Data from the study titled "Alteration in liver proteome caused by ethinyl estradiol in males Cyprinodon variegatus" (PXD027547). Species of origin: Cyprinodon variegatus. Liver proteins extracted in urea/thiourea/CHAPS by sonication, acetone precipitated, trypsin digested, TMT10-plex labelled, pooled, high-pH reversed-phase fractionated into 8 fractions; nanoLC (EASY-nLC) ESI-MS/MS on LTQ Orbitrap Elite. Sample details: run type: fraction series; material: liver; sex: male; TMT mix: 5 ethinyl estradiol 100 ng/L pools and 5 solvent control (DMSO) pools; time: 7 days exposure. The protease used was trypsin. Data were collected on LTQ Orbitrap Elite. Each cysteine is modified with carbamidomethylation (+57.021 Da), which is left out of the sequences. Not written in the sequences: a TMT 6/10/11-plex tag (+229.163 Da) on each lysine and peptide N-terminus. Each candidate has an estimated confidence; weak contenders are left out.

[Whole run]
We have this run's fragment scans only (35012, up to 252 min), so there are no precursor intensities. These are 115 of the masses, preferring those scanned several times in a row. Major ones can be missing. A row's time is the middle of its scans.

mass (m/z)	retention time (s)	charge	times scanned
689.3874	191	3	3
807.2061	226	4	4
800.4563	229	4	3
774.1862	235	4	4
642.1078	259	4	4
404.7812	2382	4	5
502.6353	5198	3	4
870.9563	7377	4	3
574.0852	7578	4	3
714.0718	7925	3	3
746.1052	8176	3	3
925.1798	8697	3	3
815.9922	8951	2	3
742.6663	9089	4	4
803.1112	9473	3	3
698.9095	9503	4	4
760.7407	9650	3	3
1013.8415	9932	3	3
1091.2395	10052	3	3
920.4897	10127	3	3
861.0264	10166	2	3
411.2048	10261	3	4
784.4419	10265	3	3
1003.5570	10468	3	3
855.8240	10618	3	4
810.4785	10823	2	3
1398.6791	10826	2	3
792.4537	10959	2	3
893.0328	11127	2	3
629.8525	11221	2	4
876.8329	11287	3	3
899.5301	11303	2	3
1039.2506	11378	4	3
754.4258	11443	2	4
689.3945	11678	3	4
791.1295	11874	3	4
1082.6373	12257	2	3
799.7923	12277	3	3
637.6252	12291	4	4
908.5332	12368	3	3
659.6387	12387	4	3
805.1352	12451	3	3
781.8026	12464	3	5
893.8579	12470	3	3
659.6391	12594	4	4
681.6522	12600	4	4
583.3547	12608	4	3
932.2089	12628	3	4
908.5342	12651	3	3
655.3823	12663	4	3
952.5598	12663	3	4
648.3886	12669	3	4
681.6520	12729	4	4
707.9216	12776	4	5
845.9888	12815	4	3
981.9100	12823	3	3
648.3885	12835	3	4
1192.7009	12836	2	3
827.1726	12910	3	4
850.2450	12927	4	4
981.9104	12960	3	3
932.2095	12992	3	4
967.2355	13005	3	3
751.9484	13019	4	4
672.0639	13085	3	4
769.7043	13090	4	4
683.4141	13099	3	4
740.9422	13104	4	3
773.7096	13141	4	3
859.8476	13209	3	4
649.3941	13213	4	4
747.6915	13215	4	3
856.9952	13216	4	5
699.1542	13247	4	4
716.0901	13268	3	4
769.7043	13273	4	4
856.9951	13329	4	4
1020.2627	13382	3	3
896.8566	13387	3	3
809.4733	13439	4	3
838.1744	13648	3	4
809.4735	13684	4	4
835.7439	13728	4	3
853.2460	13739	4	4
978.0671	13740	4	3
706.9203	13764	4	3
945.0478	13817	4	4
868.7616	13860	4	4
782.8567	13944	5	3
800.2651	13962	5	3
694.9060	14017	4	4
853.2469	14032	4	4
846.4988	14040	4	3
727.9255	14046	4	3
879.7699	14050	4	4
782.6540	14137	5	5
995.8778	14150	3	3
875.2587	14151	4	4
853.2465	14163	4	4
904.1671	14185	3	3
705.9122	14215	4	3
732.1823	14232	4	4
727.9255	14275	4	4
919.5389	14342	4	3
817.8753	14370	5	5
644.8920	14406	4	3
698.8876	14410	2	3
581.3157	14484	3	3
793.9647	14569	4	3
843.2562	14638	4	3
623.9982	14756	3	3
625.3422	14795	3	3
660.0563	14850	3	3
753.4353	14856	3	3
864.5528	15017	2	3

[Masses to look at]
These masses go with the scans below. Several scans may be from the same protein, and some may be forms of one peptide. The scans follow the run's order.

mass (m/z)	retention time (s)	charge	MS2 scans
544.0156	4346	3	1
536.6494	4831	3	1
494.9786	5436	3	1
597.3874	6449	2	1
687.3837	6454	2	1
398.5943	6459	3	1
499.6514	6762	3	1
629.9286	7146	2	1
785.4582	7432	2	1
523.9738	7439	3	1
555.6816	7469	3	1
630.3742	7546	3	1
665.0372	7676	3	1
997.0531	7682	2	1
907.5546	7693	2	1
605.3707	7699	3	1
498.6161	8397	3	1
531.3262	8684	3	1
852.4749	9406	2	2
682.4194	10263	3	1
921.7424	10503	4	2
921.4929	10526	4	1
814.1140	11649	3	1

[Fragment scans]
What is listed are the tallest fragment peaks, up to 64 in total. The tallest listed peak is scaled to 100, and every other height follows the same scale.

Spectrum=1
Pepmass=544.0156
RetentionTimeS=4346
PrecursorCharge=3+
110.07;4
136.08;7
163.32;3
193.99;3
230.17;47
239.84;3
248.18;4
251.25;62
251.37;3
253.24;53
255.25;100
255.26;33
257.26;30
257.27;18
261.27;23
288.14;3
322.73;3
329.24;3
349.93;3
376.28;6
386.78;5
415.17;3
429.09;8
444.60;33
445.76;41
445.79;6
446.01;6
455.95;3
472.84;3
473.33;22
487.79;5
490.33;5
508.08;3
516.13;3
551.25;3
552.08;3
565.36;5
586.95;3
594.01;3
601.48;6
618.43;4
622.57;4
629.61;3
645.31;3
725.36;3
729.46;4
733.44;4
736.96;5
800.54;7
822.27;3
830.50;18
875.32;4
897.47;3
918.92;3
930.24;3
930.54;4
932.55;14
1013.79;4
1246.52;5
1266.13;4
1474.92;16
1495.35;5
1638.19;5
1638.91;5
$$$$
Peak labels: 376.28 y1, 473.33 y2, 733.44 y4, 830.50 y5, 329.24 b1, 800.54 b3, 136.08 immonium Y, 230.17 whole tag
ID: VNKPPYPK, 90%
Protein: Plastin-3 (A0A3Q2G5Y3)

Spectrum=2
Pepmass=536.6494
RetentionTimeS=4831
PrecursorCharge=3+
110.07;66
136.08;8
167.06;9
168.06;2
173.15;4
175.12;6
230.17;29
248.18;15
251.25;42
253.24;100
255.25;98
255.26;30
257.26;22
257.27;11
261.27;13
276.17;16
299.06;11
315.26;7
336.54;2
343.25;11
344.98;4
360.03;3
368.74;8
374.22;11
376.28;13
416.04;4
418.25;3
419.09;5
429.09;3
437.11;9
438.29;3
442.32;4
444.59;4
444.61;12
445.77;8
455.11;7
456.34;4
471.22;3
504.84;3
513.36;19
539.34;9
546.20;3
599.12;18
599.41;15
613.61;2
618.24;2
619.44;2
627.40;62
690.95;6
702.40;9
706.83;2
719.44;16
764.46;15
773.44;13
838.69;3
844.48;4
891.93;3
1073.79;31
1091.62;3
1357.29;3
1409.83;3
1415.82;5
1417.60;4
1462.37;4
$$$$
Peak labels: 376.28 y1, 539.34 y2, 702.40 y3, 773.44 y4, 844.48 y5, 343.25 b1, 456.34 b2, 513.36 b3, 627.40 b4, 764.46 b5, 418.25 b6^2, 374.22 b5-NH3^2, 315.26 a1, 599.41 a4, 110.07 immonium H, 136.08 immonium Y, 230.17 whole tag
ID: IIGNHAAYYK, 99%
Protein: 26S proteasome non-ATPase regulatory subunit 13 (A0A3Q2CC38)

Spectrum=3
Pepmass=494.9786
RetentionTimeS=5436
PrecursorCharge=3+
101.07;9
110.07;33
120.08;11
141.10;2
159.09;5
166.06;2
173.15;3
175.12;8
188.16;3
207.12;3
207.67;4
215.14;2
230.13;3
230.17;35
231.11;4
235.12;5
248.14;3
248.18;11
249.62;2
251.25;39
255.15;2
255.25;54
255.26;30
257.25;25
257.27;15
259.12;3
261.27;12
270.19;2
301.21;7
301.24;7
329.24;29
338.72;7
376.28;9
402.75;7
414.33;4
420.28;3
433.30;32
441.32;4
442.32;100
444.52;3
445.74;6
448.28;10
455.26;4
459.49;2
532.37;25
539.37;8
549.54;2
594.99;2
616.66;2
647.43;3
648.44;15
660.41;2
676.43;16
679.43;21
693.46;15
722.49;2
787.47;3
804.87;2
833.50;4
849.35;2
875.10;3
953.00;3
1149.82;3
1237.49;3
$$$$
Peak labels: 376.28 y1, 433.30 y2, 532.37 y3, 679.43 y4, 329.24 b1, 442.32 b2, 539.37 b3, 676.43 b4, 338.72 b4^2, 402.75 b5^2, 301.24 a1, 414.33 a2, 648.44 a4, 207.12 internal PH-CO, 235.12 internal PH, 101.07 immonium Q, 110.07 immonium H, 120.08 immonium F, 230.17 whole tag
ID: VIPHQFVGK, 99%
Protein: Glycerol-3-phosphate dehydrogenase [NAD(+)] (A0A3Q2EBD1)

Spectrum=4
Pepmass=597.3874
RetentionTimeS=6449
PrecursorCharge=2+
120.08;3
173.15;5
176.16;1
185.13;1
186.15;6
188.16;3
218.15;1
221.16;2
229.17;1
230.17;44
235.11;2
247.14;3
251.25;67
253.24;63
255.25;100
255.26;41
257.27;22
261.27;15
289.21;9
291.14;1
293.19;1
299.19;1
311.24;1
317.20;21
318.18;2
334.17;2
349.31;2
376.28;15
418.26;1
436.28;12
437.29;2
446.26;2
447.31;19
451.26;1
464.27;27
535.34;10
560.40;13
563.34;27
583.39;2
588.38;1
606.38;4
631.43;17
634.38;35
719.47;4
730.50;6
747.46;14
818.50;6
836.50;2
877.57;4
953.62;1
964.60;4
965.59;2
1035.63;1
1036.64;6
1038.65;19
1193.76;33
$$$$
Peak labels: 376.28 y1, 447.31 y2, 560.40 y3, 631.43 y4, 730.50 y5, 877.57 y6, 317.20 b1, 464.27 b2, 563.34 b3, 634.38 b4, 747.46 b5, 818.50 b6, 446.26 b2-H2O, 289.21 a1, 436.28 a2, 535.34 a3, 606.38 a4, 719.47 a5, 588.38 precursor-H2O^2, 1193.76 precursor, 318.18 internal FVA, 120.08 immonium F, 230.17 whole tag
ID: SFVALAK, 99%
Protein: Aldehyde dehydrogenase 8 family, member A1 (A0A3Q2C7C0)

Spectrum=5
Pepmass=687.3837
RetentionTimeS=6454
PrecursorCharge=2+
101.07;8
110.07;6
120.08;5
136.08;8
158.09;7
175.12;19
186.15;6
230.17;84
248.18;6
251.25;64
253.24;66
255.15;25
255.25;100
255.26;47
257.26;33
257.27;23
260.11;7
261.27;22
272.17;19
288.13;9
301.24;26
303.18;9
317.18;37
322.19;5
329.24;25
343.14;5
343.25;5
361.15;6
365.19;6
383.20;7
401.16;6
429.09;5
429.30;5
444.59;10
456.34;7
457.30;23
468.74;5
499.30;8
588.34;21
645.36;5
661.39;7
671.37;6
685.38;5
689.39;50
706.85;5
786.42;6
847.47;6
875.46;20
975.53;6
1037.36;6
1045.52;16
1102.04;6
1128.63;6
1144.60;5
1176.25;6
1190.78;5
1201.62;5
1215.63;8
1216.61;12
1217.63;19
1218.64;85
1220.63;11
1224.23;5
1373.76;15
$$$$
Peak labels: 175.12 y1, 272.17 y2, 499.30 y4, 685.38 y5, 786.42 y6, 1045.52 y8, 329.24 b1, 457.30 b2, 588.34 b3, 689.39 b4, 875.46 b5, 158.09 y1-NH3, 255.15 y2-NH3, 383.20 y3-NH3, 671.37 b4-H2O, 301.24 a1, 429.30 a2, 661.39 a4, 847.47 a5, 1373.76 precursor, 343.14 internal QMT-H2O, 361.15 internal QMT, 101.07 immonium Q, 230.17 whole tag
ID: VQMTWVQPR, 99%
Protein: 26S proteasome non-ATPase regulatory subunit 13 (A0A3Q2CC38)

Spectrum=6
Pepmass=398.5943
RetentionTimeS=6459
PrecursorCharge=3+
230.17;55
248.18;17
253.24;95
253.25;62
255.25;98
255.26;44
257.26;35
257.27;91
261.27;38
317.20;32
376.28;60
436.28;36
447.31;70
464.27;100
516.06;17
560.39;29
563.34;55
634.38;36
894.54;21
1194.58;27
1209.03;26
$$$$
Same neutral mass as scan 4, in a different charge state and at about the same time. Shared peaks include that scan's b1, b2, b3, b4, y1, y2 and y3.
Peak labels: 376.28 y1, 447.31 y2, 560.39 y3, 317.20 b1, 464.27 b2, 563.34 b3, 634.38 b4, 436.28 a2, 230.17 whole tag
ID: SFVALAK, 99%
Protein: Aldehyde dehydrogenase 8 family, member A1 (A0A3Q2C7C0)

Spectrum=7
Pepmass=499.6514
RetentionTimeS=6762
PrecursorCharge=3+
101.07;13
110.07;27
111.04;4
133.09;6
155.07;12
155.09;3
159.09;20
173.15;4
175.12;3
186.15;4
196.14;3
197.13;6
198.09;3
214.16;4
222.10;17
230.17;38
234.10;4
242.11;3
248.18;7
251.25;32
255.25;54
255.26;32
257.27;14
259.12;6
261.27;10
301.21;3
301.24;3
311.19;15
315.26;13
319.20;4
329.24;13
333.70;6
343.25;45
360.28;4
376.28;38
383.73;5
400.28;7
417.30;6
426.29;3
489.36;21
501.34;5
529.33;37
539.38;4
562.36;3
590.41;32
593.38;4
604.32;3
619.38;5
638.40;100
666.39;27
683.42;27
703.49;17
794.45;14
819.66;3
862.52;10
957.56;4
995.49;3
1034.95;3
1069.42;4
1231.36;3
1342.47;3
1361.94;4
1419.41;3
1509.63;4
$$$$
Peak labels: 376.28 y1, 489.36 y2, 590.41 y3, 703.49 y4, 343.25 b1, 529.33 b2, 666.39 b3, 333.70 b3^2, 794.45 b4, 315.26 a1, 501.34 a2, 638.40 a3, 101.07 immonium Q, 110.07 immonium H, 159.09 immonium W, 230.17 whole tag
ID: LWHQLTLK, 99%
Protein: 26S proteasome non-ATPase regulatory subunit 13 (A0A3Q2CC38)

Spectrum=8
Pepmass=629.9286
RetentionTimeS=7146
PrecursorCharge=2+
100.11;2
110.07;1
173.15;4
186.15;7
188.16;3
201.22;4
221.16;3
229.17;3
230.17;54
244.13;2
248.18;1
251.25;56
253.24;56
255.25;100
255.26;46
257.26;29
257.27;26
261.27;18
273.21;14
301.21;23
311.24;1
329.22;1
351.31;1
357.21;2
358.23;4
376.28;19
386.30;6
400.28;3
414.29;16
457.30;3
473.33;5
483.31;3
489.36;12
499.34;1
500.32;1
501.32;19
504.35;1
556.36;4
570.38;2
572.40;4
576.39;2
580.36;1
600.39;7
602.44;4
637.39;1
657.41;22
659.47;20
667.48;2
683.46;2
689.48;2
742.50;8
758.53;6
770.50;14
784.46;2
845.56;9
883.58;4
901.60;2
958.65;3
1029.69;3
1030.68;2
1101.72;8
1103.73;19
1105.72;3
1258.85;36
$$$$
Peak labels: 376.28 y1, 489.36 y2, 602.44 y3, 659.47 y4, 758.53 y5, 845.56 y6, 958.65 y7, 301.21 b1, 414.29 b2, 501.32 b3, 600.39 b4, 657.41 b5, 770.50 b6, 883.58 b7, 483.31 b3-H2O, 273.21 a1, 386.30 a2, 473.33 a3, 572.40 a4, 742.50 a6, 1258.85 precursor, 244.13 internal SVG, 357.21 internal LSVG, 230.17 whole tag
ID: ALSVGLIK, 99%
Protein: 26S proteasome non-ATPase regulatory subunit 13 (A0A3Q2CC38)

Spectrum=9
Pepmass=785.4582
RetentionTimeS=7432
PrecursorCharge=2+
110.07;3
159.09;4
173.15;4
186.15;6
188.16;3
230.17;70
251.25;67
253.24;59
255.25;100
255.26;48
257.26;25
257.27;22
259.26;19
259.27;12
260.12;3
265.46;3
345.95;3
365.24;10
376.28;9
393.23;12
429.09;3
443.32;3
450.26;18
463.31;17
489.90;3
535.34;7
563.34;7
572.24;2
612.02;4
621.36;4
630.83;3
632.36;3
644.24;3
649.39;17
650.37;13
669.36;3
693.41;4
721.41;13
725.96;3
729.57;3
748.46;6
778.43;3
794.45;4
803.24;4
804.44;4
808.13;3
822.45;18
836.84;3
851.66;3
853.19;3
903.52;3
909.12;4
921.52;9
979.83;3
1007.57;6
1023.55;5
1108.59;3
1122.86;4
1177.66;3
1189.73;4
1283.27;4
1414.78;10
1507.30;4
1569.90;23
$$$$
Peak labels: 376.28 y1, 463.31 y2, 649.39 y3, 748.46 y4, 1007.57 y7, 393.23 b1, 450.26 b2, 563.34 b3, 650.37 b4, 721.41 b5, 822.45 b6, 921.52 b7, 632.36 b4-H2O, 804.44 b6-H2O, 903.52 b7-H2O, 365.24 a1, 535.34 a3, 693.41 a5, 1569.90 precursor, 260.12 internal SAT, 159.09 immonium W, 230.17 whole tag
ID: YGLSATVWSK, 99%
Protein: Aldehyde dehydrogenase 8 family, member A1 (A0A3Q2C7C0)

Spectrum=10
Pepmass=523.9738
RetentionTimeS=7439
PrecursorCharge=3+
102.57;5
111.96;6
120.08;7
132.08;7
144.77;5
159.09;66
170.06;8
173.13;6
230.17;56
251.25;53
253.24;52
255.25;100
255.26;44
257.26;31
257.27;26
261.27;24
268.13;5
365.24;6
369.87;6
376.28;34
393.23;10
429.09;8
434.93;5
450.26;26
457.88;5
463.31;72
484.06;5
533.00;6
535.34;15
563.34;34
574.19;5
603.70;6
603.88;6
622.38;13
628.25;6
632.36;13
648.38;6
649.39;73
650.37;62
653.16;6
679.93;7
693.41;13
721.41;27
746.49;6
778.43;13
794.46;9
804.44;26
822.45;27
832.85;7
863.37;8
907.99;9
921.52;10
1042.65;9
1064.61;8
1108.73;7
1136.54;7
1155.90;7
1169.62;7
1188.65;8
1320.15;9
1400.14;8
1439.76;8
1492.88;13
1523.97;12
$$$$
The same neutral mass as scan 9, in a different charge state and at about the same time. The peaks in common include that scan's b3, b4, b5, b6, b7, y1, y2 and y3.
Peak labels: 376.28 y1, 463.31 y2, 649.39 y3, 393.23 b1, 450.26 b2, 563.34 b3, 650.37 b4, 721.41 b5, 822.45 b6, 921.52 b7, 632.36 b4-H2O, 804.44 b6-H2O, 365.24 a1, 535.34 a3, 622.38 a4, 693.41 a5, 794.46 a6, 159.09 immonium W, 230.17 whole tag
ID: YGLSATVWSK, 99%
Protein: Aldehyde dehydrogenase 8 family, member A1 (A0A3Q2C7C0)

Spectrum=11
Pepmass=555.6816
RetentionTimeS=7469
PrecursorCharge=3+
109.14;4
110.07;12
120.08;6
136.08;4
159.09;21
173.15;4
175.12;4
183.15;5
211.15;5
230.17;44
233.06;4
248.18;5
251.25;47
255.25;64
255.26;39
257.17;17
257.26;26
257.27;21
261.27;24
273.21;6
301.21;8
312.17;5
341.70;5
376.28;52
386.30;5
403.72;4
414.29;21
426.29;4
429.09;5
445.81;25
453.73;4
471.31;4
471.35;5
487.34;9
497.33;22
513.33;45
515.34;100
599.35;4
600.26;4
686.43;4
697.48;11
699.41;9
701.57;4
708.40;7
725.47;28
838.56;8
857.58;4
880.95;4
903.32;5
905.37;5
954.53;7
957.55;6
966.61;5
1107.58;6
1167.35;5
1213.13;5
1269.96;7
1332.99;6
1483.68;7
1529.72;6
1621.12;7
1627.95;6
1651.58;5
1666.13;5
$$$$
Peak labels: 376.28 y1, 513.33 y2, 257.17 y2^2, 699.41 y3, 301.21 b1, 414.29 b2, 515.34 b3, 725.47 b5, 838.56 b6, 966.61 b7, 341.70 y3-NH3^2, 497.33 b3-H2O, 273.21 a1, 386.30 a2, 487.34 a3, 697.48 a5, 183.15 internal PI-CO, 211.15 internal PI, 110.07 immonium H, 159.09 immonium W, 230.17 whole tag
ID: ALTPILQWHK, 99%
Protein: [Pyruvate dehydrogenase [acetyl-transferring]]-phosphatase 1, mitochondrial (A0A3Q2DYL0)

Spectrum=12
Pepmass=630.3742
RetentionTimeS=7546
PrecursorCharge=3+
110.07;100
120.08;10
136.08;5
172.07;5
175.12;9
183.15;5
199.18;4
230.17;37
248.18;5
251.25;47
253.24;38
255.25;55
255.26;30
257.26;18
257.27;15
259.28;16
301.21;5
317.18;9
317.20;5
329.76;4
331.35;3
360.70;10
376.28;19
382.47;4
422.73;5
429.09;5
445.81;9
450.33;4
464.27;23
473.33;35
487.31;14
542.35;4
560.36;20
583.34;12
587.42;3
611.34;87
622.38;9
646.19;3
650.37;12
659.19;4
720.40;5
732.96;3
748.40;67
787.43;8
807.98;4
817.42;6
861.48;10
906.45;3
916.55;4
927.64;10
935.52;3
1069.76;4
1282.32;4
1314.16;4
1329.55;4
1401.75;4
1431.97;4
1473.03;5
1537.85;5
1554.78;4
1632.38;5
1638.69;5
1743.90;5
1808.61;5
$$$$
Peak labels: 376.28 y1, 473.33 y2, 560.36 y3, 301.21 b1, 464.27 b2, 611.34 b3, 748.40 b4, 861.48 b5, 542.35 y3-H2O, 583.34 a3, 720.40 a4, 110.07 immonium H, 120.08 immonium F, 136.08 immonium Y, 230.17 whole tag
ID: AYFHLLNQISPK, 99%
Protein: Plastin-3 (A0A3Q2G5Y3)

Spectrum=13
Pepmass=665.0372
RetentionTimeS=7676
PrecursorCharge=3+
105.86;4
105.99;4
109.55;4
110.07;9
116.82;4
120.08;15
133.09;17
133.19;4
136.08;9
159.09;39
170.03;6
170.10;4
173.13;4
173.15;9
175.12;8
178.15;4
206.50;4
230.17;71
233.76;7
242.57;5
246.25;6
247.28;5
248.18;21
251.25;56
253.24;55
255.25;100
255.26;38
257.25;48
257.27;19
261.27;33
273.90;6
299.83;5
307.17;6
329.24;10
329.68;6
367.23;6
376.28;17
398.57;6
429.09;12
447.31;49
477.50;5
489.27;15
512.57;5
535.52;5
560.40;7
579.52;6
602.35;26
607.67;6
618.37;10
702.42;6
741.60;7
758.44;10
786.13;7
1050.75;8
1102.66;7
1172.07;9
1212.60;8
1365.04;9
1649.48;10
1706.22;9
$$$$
Peak labels: 376.28 y1, 447.31 y2, 560.40 y3, 329.24 b1, 489.27 b2, 602.35 b3, 758.44 b5, 159.09 immonium W, 230.17 whole tag
ID: VCIVGSGNWGSSIAK, 99%
Protein: a variant or close relative of Glycerol-3-phosphate dehydrogenase [NAD(+)] (A0A3Q2EBD1)

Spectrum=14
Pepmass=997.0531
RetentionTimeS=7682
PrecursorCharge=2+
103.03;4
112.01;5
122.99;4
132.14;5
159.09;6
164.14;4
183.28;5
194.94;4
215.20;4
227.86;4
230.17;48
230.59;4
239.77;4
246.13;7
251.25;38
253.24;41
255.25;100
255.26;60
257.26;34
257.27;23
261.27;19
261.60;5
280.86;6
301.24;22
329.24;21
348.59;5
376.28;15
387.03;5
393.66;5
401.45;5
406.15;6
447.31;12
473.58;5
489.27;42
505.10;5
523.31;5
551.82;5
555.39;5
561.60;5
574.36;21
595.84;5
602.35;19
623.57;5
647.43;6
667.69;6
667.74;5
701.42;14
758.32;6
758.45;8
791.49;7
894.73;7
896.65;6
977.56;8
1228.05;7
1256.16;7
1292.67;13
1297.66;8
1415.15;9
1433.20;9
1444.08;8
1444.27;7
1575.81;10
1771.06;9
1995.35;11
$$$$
Same neutral mass as scan 13, at another charge and at about the same time. The peaks in common include that scan's b1, b2, b3, b5, y1 and y2.
Peak labels: 376.28 y1, 447.31 y2, 647.43 y4, 791.49 y6, 977.56 y7, 1292.67 y11, 329.24 b1, 489.27 b2, 602.35 b3, 701.42 b4, 758.45 b5, 301.24 a1, 574.36 a3, 159.09 immonium W, 230.17 whole tag
ID: VCIVGSGNWGSSIAK, 99%
Protein: a variant or close relative of Glycerol-3-phosphate dehydrogenase [NAD(+)] (A0A3Q2EBD1)

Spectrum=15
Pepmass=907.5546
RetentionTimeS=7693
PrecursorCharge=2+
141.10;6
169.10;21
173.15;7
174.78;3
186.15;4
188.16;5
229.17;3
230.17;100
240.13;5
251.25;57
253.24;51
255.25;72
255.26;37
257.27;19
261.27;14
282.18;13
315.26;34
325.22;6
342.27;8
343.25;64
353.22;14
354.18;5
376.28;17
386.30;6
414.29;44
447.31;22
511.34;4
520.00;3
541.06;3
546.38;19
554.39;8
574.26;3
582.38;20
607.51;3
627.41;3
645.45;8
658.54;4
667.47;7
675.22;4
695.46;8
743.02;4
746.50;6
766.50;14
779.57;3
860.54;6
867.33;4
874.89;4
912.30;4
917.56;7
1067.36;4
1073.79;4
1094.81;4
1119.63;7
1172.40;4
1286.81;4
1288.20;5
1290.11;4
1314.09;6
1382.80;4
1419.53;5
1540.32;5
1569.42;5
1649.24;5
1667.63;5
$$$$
Peak labels: 376.28 y1, 447.31 y2, 546.38 y3, 645.45 y4, 746.50 y5, 860.54 y6, 917.56 y7, 1119.63 y9, 343.25 b1, 414.29 b2, 511.34 b3, 582.38 b4, 695.46 b5, 766.50 b6, 1382.80 y12-H2O, 315.26 a1, 386.30 a2, 554.39 a4, 667.47 a5, 240.13 internal APA, 282.18 internal PAI, 353.22 internal APAI, 230.17 whole tag
ID: IAPAIAMGNTVVAK, 99%
Protein: Aldehyde dehydrogenase 8 family, member A1 (A0A3Q2C7C0)

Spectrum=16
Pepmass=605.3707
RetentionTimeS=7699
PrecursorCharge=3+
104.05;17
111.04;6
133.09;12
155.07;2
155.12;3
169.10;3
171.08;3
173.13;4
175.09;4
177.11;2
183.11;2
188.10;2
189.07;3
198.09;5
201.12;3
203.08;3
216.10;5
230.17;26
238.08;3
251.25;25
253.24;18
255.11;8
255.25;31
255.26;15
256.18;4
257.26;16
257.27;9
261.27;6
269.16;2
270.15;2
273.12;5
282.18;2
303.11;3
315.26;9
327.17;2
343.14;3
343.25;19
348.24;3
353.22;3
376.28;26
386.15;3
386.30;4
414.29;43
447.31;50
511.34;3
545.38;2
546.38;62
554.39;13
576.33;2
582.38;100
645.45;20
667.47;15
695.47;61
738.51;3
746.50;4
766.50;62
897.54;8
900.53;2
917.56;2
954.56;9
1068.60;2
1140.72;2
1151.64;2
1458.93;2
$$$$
Same neutral mass as scan 15, at another charge and at about the same time. Shared peaks include scan 15's b5, b6, y1, y2, y3, y4, y5 and y7.
Peak labels: 376.28 y1, 447.31 y2, 546.38 y3, 645.45 y4, 746.50 y5, 917.56 y7, 343.25 b1, 414.29 b2, 511.34 b3, 582.38 b4, 695.47 b5, 766.50 b6, 897.54 b7, 954.56 b8, 1068.60 b9, 900.53 y7-NH3, 1151.64 b10-H2O, 315.26 a1, 386.30 a2, 554.39 a4, 667.47 a5, 738.51 a6, 169.10 internal AP, 173.13 internal TV-CO, 175.09 internal AM-CO, 183.11 internal TV-H2O, 188.10 internal NT-CO, 189.07 internal MG, 198.09 internal NT-H2O, 201.12 internal TV, 203.08 internal AM, 216.10 internal NT, 255.11 internal GNT-H2O, 273.12 internal GNT, 282.18 internal PAI, 303.11 internal MGN, 353.22 internal APAI, 104.05 immonium M, 230.17 whole tag
ID: IAPAIAMGNTVVAK, 99%
Protein: Aldehyde dehydrogenase 8 family, member A1 (A0A3Q2C7C0)

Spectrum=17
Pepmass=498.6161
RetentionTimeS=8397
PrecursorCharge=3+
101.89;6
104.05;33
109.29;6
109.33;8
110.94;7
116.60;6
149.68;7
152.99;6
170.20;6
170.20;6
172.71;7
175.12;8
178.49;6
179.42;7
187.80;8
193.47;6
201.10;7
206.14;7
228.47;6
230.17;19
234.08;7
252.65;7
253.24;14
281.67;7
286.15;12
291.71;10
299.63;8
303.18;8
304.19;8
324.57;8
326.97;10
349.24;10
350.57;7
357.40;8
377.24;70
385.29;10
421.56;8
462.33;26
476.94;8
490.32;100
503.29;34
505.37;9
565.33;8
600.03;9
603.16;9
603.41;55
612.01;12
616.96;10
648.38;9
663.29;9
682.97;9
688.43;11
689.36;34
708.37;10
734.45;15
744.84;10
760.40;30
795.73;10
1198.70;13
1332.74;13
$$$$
Peak labels: 175.12 y1, 303.18 y2, 503.29 y4, 689.36 y6, 760.40 y7, 377.24 b1, 490.32 b2, 603.41 b3, 734.45 b4, 286.15 y2-NH3, 349.24 a1, 462.33 a2, 104.05 immonium M, 230.17 whole tag
ID: FILMAGESLQR, 99%
Protein: Desmoplakin a (A0A3Q2DHX6)

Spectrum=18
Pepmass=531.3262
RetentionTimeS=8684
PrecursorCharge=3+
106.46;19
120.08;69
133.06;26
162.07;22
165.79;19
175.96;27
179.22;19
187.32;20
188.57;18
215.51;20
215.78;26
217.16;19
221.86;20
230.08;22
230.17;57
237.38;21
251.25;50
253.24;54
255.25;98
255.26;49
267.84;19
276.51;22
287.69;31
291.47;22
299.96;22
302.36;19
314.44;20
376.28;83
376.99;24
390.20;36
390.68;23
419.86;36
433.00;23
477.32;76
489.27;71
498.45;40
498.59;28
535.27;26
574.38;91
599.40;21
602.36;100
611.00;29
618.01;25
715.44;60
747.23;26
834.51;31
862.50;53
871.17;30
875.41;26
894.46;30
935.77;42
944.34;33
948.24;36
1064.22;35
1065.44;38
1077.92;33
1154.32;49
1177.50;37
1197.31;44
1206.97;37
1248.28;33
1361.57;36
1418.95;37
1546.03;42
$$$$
Peak labels: 376.28 y1, 477.32 y2, 574.38 y3, 287.69 y3^2, 390.20 b1, 489.27 b2, 602.36 b3, 715.44 b4, 862.50 b5, 834.51 a5, 120.08 immonium F, 230.17 whole tag
ID: CVLIFGVPTK, 98%
Protein: Delta-aminolevulinic acid dehydratase (A0A3Q2CRZ6)

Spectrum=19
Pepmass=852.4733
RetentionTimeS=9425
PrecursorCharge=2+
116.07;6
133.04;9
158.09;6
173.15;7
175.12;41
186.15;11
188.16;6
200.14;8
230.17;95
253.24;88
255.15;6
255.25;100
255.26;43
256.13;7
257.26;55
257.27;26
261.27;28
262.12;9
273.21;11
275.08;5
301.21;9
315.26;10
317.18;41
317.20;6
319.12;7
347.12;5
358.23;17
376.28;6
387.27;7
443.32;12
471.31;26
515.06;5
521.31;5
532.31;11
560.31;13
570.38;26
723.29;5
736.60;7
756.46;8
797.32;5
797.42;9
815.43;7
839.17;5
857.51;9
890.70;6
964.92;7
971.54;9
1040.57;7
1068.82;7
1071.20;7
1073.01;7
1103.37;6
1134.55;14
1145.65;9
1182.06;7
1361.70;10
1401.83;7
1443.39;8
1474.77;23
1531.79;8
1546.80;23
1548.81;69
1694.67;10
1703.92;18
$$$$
Peak labels: 175.12 y1, 387.27 y3, 1134.55 y8, 301.21 b1, 358.23 b2, 471.31 b3, 570.38 b4, 756.46 b5, 857.51 b6, 971.54 b7, 158.09 y1-NH3, 273.21 a1, 443.32 a3, 1703.92 precursor, 133.04 immonium C(cam), 230.17 whole tag
ID: AGLVWTNCWLVR, 90%
Protein: Aldehyde dehydrogenase 8 family, member A1 (A0A3Q2C7C0)

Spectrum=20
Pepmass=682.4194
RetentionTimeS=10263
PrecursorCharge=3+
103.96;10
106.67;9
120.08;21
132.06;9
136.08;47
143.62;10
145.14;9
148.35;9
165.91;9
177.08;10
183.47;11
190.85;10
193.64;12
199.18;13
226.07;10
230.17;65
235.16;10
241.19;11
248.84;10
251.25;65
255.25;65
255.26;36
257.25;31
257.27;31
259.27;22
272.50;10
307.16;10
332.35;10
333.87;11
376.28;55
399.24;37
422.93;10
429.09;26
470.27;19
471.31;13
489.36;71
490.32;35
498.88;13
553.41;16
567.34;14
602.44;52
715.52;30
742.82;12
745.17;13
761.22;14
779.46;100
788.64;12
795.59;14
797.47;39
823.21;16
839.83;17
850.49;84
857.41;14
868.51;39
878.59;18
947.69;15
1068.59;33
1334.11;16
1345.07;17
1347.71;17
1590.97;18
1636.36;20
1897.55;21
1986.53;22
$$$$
Peak labels: 376.28 y1, 489.36 y2, 602.44 y3, 715.52 y4, 878.59 y5, 471.31 b2, 797.47 b6, 868.51 b7, 1068.59 b9, 779.46 b6-H2O, 850.49 b7-H2O, 136.08 immonium Y, 230.17 whole tag
ID: LQGPATAAEVYLILK, 99%
Protein: Glycerol-3-phosphate dehydrogenase [NAD(+)] (A0A3Q2EBD1)

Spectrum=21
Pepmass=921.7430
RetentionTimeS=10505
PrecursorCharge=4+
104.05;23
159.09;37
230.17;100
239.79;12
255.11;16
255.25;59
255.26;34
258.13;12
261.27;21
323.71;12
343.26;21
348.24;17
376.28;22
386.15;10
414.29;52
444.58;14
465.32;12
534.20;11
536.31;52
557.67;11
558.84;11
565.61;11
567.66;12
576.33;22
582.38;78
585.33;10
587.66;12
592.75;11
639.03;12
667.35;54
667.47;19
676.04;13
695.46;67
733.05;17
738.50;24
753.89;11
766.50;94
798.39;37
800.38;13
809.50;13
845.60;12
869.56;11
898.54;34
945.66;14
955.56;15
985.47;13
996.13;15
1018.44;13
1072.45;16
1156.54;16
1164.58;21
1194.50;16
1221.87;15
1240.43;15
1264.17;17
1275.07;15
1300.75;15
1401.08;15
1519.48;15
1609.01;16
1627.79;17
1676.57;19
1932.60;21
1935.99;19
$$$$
Peak labels: 376.28 y1, 536.31 y2, 667.35 y3, 798.39 y4, 1156.54 y7, 343.26 b1, 414.29 b2, 582.38 b4, 695.46 b5, 766.50 b6, 898.54 b14^2, 667.47 a5, 104.05 immonium M, 159.09 immonium W, 230.17 whole tag
ID: IAPAIAMGNTVVAKPSEMTSVTAWMMCK as its M+1 isotope, 90%
Protein: Aldehyde dehydrogenase 8 family, member A1 (A0A3Q2C7C0)

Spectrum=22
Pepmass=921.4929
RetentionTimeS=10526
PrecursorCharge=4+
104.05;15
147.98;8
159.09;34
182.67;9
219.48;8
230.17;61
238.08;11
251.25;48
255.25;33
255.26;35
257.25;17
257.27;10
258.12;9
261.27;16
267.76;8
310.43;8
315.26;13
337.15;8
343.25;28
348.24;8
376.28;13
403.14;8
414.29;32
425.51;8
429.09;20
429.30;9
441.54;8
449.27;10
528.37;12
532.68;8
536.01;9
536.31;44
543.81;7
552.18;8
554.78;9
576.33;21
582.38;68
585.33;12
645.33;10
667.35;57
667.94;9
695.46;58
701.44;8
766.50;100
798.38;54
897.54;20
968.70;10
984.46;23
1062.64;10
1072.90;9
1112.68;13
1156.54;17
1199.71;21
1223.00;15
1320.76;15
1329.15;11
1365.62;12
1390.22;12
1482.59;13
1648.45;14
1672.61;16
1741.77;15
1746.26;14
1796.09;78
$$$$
Compared with scan 15, this peptide measures about 1868.85 Da heavier. Shared peaks include scan 15's b1, b2, b4, b5, b6 and y1.
Peak labels: 376.28 y1, 536.31 y2, 667.35 y3, 798.38 y4, 984.46 y5, 1156.54 y7, 343.25 b1, 414.29 b2, 582.38 b4, 695.46 b5, 766.50 b6, 897.54 b7, 1796.09 b14, 315.26 a1, 258.12 internal AW, 429.30 internal AK, 528.37 internal VAK, 104.05 immonium M, 159.09 immonium W, 230.17 whole tag
ID: IAPAIAMGNTVVAKPSEMTSVTAWMMCK, 90%
Protein: Aldehyde dehydrogenase 8 family, member A1 (A0A3Q2C7C0)

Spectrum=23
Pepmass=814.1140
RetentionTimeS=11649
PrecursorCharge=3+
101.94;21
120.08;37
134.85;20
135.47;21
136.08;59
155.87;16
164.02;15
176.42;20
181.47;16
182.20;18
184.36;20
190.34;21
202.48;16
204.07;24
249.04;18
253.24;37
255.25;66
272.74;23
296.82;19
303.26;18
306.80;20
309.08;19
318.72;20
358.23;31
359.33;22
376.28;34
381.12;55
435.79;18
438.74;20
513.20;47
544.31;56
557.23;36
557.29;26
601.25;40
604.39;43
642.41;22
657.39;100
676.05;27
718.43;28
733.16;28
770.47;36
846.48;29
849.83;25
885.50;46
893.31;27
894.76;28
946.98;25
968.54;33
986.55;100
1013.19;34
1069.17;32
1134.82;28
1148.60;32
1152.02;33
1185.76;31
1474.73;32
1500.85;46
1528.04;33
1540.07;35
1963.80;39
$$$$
Peak labels: 376.28 y1, 604.39 y3, 718.43 y4, 846.48 y6, 358.23 b1, 544.31 b2, 657.39 b3, 770.47 b4, 885.50 b5, 986.55 b6, 968.54 b6-H2O, 120.08 immonium F, 136.08 immonium Y
ID: QWLIDTLYAFNAGNVEK, 99%
Protein: 26S proteasome non-ATPase regulatory subunit 13 (A0A3Q2CC38)

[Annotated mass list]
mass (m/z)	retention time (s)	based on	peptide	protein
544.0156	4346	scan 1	VNKPPYPK	Plastin-3 (A0A3Q2G5Y3)
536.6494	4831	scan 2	IIGNHAAYYK	26S proteasome non-ATPase regulatory subunit 13 (A0A3Q2CC38)
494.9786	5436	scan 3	VIPHQFVGK	Glycerol-3-phosphate dehydrogenase [NAD(+)] (A0A3Q2EBD1)
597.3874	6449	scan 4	SFVALAK	Aldehyde dehydrogenase 8 family, member A1 (A0A3Q2C7C0)
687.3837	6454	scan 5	VQMTWVQPR	26S proteasome non-ATPase regulatory subunit 13 (A0A3Q2CC38)
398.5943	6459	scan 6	SFVALAK	Aldehyde dehydrogenase 8 family, member A1 (A0A3Q2C7C0)
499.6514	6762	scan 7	LWHQLTLK	26S proteasome non-ATPase regulatory subunit 13 (A0A3Q2CC38)
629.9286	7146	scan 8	ALSVGLIK	26S proteasome non-ATPase regulatory subunit 13 (A0A3Q2CC38)
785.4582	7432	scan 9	YGLSATVWSK	Aldehyde dehydrogenase 8 family, member A1 (A0A3Q2C7C0)
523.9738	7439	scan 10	YGLSATVWSK	Aldehyde dehydrogenase 8 family, member A1 (A0A3Q2C7C0)
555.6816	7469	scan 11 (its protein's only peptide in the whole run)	ALTPILQWHK	[Pyruvate dehydrogenase [acetyl-transferring]]-phosphatase 1, mitochondrial (A0A3Q2DYL0) (rests on one peptide)
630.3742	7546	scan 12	AYFHLLNQISPK	Plastin-3 (A0A3Q2G5Y3)
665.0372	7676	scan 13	VCIVGSGNWGSSIAK	a variant or close relative of Glycerol-3-phosphate dehydrogenase [NAD(+)] (A0A3Q2EBD1)
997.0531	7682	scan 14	VCIVGSGNWGSSIAK	a variant or close relative of Glycerol-3-phosphate dehydrogenase [NAD(+)] (A0A3Q2EBD1)
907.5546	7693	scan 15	IAPAIAMGNTVVAK	Aldehyde dehydrogenase 8 family, member A1 (A0A3Q2C7C0)
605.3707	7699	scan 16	IAPAIAMGNTVVAK	Aldehyde dehydrogenase 8 family, member A1 (A0A3Q2C7C0)
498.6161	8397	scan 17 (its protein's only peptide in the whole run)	FILMAGESLQR	Desmoplakin a (A0A3Q2DHX6) (rests on one peptide)
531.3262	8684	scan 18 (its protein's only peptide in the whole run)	CVLIFGVPTK	Delta-aminolevulinic acid dehydratase (A0A3Q2CRZ6) (rests on one peptide)
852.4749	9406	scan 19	AGLVWTNCWLVR	Aldehyde dehydrogenase 8 family, member A1 (A0A3Q2C7C0)
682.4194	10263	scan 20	LQGPATAAEVYLILK	Glycerol-3-phosphate dehydrogenase [NAD(+)] (A0A3Q2EBD1)
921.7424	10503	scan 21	IAPAIAMGNTVVAKPSEMTSVTAWMMCK as its M+1 isotope	Aldehyde dehydrogenase 8 family, member A1 (A0A3Q2C7C0)
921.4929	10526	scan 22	IAPAIAMGNTVVAKPSEMTSVTAWMMCK	Aldehyde dehydrogenase 8 family, member A1 (A0A3Q2C7C0)
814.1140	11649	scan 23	QWLIDTLYAFNAGNVEK	26S proteasome non-ATPase regulatory subunit 13 (A0A3Q2CC38)

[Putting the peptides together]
- Scans 1 and 12: 2 peptides of Plastin-3 (A0A3Q2G5Y3). These scans cover residues 293-304 and 438-445 of its 622 residues.
- Scans 2, 5, 7, 8 and 23: 5 peptides of 26S proteasome non-ATPase regulatory subunit 13 (A0A3Q2CC38). These scans cover residues 35-42, 167-176, 233-249, 316-323 and 333-341 of its 378 residues.
- Scans 3, 13, 14 and 20: 3 peptides of Glycerol-3-phosphate dehydrogenase [NAD(+)] (A0A3Q2EBD1) or of its close relatives.
- Scans 4, 6, 9, 10, 15, 16, 19, 21 and 22: 5 peptides of Aldehyde dehydrogenase 8 family, member A1 (A0A3Q2C7C0). These scans cover residues 144-171, 319-325, 396-405 and 419-430 of its 466 residues.